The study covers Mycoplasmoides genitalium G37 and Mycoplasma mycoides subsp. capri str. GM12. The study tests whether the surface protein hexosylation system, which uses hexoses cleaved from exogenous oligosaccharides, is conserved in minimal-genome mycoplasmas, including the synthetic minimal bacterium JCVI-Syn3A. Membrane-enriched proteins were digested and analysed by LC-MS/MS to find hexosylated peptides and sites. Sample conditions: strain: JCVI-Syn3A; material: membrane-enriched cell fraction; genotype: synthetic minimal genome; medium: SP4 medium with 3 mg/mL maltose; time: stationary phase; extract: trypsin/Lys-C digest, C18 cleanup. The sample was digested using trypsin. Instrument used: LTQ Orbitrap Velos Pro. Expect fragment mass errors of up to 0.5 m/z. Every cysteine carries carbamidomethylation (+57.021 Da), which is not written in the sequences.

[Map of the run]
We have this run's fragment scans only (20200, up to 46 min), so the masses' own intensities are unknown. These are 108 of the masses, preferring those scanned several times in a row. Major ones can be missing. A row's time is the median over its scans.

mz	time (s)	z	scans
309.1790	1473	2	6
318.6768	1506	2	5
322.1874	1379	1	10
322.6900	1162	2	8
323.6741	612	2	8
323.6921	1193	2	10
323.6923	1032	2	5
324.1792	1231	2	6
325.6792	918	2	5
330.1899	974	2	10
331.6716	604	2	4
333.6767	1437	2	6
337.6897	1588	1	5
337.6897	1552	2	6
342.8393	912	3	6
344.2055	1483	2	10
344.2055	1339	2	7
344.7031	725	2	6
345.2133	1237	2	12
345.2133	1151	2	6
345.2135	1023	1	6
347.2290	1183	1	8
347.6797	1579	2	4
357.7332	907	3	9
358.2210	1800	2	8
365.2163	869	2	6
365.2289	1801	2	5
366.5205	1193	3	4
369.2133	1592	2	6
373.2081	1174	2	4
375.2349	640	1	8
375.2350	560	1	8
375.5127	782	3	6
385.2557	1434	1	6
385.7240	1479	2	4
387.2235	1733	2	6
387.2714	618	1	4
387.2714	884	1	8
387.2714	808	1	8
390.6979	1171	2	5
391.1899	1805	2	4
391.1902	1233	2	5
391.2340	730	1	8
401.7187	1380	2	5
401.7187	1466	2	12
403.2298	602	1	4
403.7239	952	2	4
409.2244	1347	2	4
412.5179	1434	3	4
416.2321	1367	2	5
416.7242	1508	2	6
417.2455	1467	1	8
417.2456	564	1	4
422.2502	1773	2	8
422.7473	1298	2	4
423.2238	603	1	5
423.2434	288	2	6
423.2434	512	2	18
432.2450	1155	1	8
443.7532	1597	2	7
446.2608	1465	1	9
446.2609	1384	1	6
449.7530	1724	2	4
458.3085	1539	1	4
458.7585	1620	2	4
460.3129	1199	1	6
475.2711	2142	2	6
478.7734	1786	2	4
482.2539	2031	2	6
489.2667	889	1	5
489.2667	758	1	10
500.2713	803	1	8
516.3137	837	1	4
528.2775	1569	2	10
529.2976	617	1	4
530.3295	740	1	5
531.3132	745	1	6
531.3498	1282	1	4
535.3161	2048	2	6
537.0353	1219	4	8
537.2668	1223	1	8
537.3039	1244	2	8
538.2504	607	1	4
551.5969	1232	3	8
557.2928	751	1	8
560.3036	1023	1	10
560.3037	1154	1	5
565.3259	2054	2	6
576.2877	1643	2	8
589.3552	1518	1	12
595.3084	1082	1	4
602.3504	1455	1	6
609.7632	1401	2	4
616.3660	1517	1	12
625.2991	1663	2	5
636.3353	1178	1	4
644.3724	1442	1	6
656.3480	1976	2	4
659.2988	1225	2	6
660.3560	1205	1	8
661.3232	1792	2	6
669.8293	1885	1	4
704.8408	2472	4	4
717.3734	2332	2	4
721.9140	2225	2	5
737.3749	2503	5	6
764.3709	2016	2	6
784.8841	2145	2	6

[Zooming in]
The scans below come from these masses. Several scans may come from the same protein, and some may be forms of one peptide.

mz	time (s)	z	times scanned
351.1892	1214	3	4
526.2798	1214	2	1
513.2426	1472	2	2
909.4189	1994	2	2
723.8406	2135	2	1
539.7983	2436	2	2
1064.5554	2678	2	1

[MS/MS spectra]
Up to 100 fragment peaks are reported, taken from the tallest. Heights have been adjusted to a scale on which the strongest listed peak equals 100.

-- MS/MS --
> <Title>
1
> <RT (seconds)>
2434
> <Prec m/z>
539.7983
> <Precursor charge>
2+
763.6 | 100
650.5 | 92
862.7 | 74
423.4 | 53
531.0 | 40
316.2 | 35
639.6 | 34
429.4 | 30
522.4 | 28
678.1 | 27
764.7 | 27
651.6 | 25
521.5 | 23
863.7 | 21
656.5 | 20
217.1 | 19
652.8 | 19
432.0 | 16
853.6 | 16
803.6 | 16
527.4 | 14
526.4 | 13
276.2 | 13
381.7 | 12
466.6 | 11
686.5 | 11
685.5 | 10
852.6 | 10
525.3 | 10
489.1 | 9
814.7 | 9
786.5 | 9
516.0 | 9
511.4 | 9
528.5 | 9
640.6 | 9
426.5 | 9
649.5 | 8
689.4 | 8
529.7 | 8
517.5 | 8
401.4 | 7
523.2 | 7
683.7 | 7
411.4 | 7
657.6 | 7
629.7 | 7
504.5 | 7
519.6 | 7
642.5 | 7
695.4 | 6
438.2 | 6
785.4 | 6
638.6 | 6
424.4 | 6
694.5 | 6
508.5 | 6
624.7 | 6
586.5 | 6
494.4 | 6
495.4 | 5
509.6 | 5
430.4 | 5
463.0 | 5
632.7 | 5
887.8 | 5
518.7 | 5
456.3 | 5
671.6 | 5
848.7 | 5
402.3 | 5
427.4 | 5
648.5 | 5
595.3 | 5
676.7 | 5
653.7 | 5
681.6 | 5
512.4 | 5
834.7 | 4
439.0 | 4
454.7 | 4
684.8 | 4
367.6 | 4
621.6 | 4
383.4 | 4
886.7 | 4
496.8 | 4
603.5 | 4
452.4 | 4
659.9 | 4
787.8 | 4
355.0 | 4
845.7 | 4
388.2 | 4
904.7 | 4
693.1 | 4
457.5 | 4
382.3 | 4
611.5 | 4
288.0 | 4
Top hit: TDVLNLFTR
Assignment confidence: 99%
Also possible: -
From: Lipoprotein (TS59_1051, A0AAE2JTU3, Mycoplasma mycoides)
What each peak is:
b2: 217.1
y2: 276.2
b3: 316.2
b4-H2O: 411.4
y3: 423.4
y3 13C: 424.4
b4: 429.4
b4 13C: 430.4
y7^2+: 432.0
b5-H2O: 525.3
b5-NH3: 526.4
parent-H2O^2+: 531.0
y5: 650.5
y5 13C: 651.6
b6: 656.5
b6 13C: 657.6
y6: 763.6
y6 13C: 764.7
b7-NH3: 786.5
b7: 803.6
y7: 862.7
y7 13C: 863.7

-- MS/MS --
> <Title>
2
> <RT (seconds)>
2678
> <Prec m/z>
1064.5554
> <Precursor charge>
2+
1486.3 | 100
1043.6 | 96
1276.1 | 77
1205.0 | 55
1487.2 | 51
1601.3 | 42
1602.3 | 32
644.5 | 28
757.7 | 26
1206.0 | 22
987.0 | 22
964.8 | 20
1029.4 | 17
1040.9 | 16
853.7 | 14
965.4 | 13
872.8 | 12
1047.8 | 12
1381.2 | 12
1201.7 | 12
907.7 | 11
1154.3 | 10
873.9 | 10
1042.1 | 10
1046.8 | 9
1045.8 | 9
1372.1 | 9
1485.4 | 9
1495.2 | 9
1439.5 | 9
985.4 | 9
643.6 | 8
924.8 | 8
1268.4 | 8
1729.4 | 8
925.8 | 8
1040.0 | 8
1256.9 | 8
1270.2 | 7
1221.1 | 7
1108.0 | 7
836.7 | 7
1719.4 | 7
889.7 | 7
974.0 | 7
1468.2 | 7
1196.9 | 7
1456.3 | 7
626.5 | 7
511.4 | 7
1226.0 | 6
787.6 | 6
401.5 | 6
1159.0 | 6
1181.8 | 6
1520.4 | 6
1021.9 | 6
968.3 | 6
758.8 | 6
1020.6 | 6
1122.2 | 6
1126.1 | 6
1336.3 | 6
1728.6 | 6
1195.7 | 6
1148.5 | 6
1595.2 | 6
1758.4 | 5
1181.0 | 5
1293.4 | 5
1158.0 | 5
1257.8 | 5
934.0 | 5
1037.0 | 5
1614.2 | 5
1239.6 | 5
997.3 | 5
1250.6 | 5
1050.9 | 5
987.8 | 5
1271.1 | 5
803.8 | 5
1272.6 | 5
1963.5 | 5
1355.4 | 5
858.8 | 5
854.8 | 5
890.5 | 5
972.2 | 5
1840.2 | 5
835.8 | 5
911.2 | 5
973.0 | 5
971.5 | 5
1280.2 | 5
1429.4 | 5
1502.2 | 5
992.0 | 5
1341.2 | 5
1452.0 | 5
Top hit: SLGNGVDPIAFANDLGADILR
Assignment confidence: 99%
Also possible: -
From: Isoleucine--tRNA ligase (ileS, Q6MT28, Mycoplasma mycoides)
What each peak is:
b6-NH3: 511.4
b7: 643.6
y6: 644.5
y7: 757.7
y7 13C: 758.8
b9-H2O: 835.8
b9-NH3: 836.7
b9: 853.7
y8: 872.8
b10-NH3: 907.7
b10: 924.8
y19^2+: 964.8
y9: 987.0
y9 13C: 987.8
y10-H2O: 1040.0
y10-NH3: 1040.9
y11: 1205.0
y11 13C: 1206.0
b13: 1256.9
b13 13C: 1257.8
y12: 1276.1
b14 or y13-NH3: 1372.1
y14: 1486.3
y14 13C: 1487.2
b17-H2O: 1595.2

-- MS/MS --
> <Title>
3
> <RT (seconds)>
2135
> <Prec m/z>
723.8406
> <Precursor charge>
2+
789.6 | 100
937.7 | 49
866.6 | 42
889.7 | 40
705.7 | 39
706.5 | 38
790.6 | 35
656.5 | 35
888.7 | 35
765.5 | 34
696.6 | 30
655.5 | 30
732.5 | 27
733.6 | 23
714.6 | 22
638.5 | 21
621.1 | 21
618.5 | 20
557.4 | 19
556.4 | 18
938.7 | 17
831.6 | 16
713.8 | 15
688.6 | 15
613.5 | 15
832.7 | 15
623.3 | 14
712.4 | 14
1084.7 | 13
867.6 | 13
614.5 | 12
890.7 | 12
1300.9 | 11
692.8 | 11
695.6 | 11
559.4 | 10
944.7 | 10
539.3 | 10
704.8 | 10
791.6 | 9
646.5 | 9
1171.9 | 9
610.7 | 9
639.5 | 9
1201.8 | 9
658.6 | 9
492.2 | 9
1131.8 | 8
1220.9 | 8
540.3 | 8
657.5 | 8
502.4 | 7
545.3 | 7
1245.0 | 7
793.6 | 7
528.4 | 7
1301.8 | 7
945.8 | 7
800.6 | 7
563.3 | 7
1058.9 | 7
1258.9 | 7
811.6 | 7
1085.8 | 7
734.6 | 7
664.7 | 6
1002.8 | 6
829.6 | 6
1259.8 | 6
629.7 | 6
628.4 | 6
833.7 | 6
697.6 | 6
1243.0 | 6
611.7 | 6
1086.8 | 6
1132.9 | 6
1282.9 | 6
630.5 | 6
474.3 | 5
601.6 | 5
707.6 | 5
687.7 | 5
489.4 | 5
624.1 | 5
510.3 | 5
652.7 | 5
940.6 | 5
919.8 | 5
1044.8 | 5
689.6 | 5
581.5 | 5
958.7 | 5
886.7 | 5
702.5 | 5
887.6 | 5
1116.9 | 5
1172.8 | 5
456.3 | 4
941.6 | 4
Top hit: TSSSFATFEQDVK
Assignment confidence: 99%
Also possible: -
From: Lipoprotein (TS59_1051, A0AAE2JTU3, Mycoplasma mycoides)
What each peak is:
y4: 489.4
b5: 510.3
b6-H2O: 563.3
b6: 581.5
y5: 618.5
y6: 765.5
b8-H2O: 811.6
b8: 829.6
y7: 866.6
y7 13C: 867.6
y8: 937.7
y8 13C: 938.7
b9-H2O: 940.6
b9: 958.7
y9: 1084.7
y9 13C: 1085.8
y10: 1171.9
y10 13C: 1172.8
b11: 1201.8
y11: 1258.9
y11 13C: 1259.8
b12-H2O: 1282.9
b12: 1300.9
b12 13C: 1301.8

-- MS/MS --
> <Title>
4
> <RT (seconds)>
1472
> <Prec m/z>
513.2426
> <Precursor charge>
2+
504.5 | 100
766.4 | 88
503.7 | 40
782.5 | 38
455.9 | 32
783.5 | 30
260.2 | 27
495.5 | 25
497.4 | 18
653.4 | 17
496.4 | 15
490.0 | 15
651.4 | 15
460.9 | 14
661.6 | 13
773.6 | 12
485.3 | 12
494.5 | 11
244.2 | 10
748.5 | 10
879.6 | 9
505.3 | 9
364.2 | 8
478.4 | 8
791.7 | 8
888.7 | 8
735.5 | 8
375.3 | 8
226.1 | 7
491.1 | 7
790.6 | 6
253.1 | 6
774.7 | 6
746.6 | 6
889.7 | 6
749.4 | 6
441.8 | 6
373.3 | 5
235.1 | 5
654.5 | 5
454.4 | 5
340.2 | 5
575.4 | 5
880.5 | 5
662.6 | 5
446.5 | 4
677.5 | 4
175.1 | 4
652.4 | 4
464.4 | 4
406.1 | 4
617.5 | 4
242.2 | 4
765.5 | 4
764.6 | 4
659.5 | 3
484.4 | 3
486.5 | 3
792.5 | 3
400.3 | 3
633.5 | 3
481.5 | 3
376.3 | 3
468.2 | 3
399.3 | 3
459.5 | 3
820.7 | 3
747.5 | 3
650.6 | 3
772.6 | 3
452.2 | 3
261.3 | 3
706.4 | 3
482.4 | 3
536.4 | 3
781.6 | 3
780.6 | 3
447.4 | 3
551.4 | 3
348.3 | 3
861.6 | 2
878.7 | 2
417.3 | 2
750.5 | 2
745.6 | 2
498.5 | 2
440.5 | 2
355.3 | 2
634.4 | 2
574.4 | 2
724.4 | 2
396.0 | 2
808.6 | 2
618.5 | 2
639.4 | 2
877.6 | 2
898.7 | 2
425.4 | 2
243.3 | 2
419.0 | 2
Top hit: DKEYDDLK
Assignment confidence: 99%
Also possible: -
From: Isoleucine--tRNA ligase (ileS, Q6MT28, Mycoplasma mycoides)
What each peak is:
b2-H2O: 226.1
b2: 244.2
y2: 260.2
b3-H2O: 355.3
b3: 373.3
y3: 375.3
y7^2+: 455.9
parent-H2O^2+: 504.5
b4: 536.4
b5: 651.4
b5 13C: 652.4
y5: 653.4
y5 13C: 654.5
b6-H2O: 748.5
b6: 766.4
y6: 782.5
b7: 879.6
b7 13C: 880.5

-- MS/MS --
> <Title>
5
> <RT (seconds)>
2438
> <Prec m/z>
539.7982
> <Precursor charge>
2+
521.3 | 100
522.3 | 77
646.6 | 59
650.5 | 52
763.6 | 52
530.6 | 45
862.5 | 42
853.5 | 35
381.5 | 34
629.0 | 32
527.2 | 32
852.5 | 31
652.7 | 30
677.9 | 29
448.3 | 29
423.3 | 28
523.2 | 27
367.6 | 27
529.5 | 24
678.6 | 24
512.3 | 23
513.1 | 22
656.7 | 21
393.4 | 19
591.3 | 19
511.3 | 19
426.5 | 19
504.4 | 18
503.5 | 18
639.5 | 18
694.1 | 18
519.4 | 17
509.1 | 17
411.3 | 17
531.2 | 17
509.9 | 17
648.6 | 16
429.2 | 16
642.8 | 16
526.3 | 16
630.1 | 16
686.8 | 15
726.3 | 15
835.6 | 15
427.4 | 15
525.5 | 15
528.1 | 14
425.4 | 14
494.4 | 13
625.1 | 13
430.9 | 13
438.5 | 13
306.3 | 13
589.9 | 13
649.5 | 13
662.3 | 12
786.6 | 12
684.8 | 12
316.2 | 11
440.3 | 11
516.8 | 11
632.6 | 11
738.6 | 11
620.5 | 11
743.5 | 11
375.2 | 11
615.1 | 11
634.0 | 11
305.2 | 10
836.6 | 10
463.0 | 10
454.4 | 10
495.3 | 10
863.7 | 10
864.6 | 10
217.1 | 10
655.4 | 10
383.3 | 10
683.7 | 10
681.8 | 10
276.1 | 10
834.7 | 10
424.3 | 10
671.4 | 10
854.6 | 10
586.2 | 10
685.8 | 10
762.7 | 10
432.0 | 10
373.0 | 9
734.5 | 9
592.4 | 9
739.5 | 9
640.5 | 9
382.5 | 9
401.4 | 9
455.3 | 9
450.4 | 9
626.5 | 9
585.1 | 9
Same precursor as scan 1 and at about the same time. The peaks in common include that scan's b3, y3, y5, y6 and y7.
Top hit: TDVLNLFTR
Assignment confidence: 95%
Also possible: -
From: Lipoprotein (TS59_1051, A0AAE2JTU3, Mycoplasma mycoides)
What each peak is:
b3: 316.2
b4-H2O: 411.3
y3: 423.3
y3 13C: 424.3
parent-H2O^2+: 530.6
y5: 650.5
y6: 763.6
y7: 862.5
y7 13C: 863.7

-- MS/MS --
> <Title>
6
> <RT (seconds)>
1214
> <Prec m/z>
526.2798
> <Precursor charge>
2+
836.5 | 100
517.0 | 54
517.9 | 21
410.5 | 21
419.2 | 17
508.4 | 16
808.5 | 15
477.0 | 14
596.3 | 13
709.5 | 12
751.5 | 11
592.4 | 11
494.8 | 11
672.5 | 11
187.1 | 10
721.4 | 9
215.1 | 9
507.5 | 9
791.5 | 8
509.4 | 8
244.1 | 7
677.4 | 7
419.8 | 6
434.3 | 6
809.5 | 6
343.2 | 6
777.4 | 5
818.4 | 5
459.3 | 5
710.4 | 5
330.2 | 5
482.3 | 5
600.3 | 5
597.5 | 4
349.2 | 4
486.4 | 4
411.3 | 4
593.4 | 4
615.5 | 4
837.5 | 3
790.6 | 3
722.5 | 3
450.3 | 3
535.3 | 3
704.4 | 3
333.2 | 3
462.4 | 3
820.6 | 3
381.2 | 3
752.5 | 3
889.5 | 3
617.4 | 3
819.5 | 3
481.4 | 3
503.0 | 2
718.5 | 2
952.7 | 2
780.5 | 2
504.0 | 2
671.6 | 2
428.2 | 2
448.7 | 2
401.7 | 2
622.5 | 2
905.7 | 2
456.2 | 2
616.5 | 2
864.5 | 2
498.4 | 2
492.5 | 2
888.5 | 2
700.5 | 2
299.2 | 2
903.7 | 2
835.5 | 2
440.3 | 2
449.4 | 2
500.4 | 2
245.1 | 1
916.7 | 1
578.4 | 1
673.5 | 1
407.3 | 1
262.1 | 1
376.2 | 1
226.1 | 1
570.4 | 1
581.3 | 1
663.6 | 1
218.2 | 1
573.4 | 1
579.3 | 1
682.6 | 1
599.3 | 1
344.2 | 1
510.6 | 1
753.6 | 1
Top hit: VDQINTHPK
Assignment confidence: 99%
Also possible: -
From: Isoleucine--tRNA ligase (ileS, Q6MT28, Mycoplasma mycoides)
What each peak is:
a2: 187.1
b2: 215.1
y2: 244.1
b3: 343.2
y3: 381.2
y7-H2O^2+: 410.5
y7^2+: 419.2
y8^2+: 477.0
y4: 482.3
parent-H2O^2+: 517.0
y5: 596.3
y5 13C: 597.5
y6: 709.5
y6 13C: 710.4
b7: 808.5
b7 13C: 809.5

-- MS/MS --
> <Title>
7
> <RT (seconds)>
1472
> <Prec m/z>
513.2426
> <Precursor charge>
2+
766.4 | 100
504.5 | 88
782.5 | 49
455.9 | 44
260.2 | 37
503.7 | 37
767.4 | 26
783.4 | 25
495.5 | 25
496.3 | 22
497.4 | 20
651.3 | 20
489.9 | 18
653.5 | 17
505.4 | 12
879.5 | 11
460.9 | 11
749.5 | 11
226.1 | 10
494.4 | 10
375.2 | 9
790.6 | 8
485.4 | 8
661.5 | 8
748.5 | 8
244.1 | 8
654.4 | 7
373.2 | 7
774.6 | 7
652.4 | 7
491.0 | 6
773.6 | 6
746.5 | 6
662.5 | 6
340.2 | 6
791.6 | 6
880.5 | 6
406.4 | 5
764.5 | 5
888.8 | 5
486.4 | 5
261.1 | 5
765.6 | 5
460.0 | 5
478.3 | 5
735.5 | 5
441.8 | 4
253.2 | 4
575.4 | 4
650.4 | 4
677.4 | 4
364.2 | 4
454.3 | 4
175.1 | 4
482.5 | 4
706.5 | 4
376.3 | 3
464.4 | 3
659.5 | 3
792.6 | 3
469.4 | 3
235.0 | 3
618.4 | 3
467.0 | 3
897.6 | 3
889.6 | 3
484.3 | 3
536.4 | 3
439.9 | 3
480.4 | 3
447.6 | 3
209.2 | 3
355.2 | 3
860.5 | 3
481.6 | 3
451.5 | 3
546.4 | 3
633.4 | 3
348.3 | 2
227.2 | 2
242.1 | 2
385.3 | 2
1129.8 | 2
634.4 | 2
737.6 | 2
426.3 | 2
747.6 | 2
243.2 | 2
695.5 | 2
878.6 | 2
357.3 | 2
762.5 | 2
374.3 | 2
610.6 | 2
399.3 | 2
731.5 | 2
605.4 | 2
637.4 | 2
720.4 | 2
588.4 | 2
The same precursor as scan 4 and at about the same time. The peaks in common include that scan's b5, b6, b7, y2, y3, y5, y6 and y7^2+.
Top hit: DKEYDDLK
Assignment confidence: 99%
Also possible: -
From: Isoleucine--tRNA ligase (ileS, Q6MT28, Mycoplasma mycoides)
What each peak is:
b2-H2O: 226.1
b2: 244.1
y2: 260.2
b3-H2O: 355.2
y3-H2O: 357.3
b3: 373.2
b3 13C: 374.3
y3: 375.2
y7^2+: 455.9
parent-H2O^2+: 504.5
b4: 536.4
b5-H2O: 633.4
b5: 651.3
b5 13C: 652.4
y5: 653.5
y5 13C: 654.4
b6-NH3: 749.5
b6: 766.4
b6 13C: 767.4
y6: 782.5
y6 13C: 783.4
b7: 879.5
b7 13C: 880.5

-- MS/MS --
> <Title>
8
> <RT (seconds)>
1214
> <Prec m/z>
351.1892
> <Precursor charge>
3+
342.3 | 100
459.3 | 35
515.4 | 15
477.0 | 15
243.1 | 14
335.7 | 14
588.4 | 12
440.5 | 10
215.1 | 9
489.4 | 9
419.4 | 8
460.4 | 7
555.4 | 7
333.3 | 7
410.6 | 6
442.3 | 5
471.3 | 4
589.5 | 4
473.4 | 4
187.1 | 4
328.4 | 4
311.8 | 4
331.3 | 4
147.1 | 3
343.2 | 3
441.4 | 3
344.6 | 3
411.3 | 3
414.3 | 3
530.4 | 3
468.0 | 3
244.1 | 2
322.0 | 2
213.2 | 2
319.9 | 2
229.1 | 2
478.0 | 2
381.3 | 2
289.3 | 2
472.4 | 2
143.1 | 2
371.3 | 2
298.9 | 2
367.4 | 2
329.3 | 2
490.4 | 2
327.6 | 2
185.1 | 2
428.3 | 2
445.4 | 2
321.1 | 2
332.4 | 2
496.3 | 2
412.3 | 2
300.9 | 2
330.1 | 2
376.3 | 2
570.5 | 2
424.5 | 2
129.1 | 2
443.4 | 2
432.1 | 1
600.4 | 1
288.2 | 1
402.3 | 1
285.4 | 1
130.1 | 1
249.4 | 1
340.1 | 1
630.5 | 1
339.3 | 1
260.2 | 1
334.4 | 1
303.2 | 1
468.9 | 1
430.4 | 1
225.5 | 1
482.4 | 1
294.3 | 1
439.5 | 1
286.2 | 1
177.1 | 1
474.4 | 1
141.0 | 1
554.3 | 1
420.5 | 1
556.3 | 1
Same neutral mass as scan 6, at another charge and at about the same time. Recurring here: that scan's b2, y3, y7^2+ and y8^2+.
Top hit: VDQINTHPK
Assignment confidence: 90%
Also possible: -
From: Isoleucine--tRNA ligase (ileS, Q6MT28, Mycoplasma mycoides)
What each peak is:
y1: 147.1
a2: 187.1
b2: 215.1
y3: 381.3
y7^2+: 419.4
y8^2+: 477.0

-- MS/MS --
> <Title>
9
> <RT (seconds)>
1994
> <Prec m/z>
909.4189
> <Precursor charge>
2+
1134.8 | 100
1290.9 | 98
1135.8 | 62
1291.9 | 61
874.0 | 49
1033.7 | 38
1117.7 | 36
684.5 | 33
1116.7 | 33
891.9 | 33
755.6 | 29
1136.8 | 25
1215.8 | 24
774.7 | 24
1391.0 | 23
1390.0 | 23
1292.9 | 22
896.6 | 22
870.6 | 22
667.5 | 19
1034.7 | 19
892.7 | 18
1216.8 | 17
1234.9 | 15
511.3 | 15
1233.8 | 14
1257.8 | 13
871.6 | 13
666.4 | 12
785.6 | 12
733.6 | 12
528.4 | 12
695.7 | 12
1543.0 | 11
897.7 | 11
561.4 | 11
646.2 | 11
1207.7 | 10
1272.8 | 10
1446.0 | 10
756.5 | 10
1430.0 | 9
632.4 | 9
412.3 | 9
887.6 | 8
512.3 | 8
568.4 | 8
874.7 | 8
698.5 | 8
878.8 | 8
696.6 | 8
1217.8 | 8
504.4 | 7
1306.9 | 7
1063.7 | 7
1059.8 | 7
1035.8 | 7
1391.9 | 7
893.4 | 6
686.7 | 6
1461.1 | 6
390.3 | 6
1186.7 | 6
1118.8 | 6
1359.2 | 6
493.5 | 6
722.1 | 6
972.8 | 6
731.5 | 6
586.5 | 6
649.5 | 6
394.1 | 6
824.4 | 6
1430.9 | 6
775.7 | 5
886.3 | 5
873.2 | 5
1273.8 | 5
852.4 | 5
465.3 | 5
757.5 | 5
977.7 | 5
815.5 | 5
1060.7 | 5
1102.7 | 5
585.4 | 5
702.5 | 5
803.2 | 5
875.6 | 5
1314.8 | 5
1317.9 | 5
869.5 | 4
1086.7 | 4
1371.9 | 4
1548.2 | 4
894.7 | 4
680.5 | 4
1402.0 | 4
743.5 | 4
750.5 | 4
Top hit: AEN[Deamidated]TSVVGYYTGANSQR
Assignment confidence: 80%
Also possible: another sequence or form 20%
From: Lipoprotein (TS59_1051, A0AAE2JTU3, Mycoplasma mycoides), if the peptide is right
What each peak is:
y3: 390.3
b6-H2O: 585.4
b6-NH3: 586.5
y6: 632.4
b7-H2O: 684.5
b7: 702.5
y7: 733.6
y16^2+: 874.0
y8: 896.6
y8 13C: 897.7
y10: 1116.7
b11: 1186.7
y11: 1215.8
y11 13C: 1216.8

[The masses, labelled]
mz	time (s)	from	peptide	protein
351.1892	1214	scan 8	VDQINTHPK	ileS
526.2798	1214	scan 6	VDQINTHPK	ileS
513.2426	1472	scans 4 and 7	DKEYDDLK	ileS
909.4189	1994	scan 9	AEN[Deamidated]TSVVGYYTGANSQR (uncertain)	Lipoprotein (A0AAE2JTU3), if the peptide is right
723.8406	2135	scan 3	TSSSFATFEQDVK	Lipoprotein (A0AAE2JTU3)
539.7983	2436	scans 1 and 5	TDVLNLFTR	Lipoprotein (A0AAE2JTU3)
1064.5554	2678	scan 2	SLGNGVDPIAFANDLGADILR	ileS

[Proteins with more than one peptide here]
- Scans 1, 3 and 5: 2 peptides of Lipoprotein (TS59_1051, A0AAE2JTU3, Mycoplasma mycoides). These scans cover residues 80-88 and 213-225 of its 433 residues. Scan 9 may belong here too.
- Scans 2, 4, 6, 7 and 8: 3 peptides of Isoleucine--tRNA ligase (ileS, Q6MT28, Mycoplasma mycoides). These scans cover residues 432-440, 599-619 and 834-841 of its 915 residues.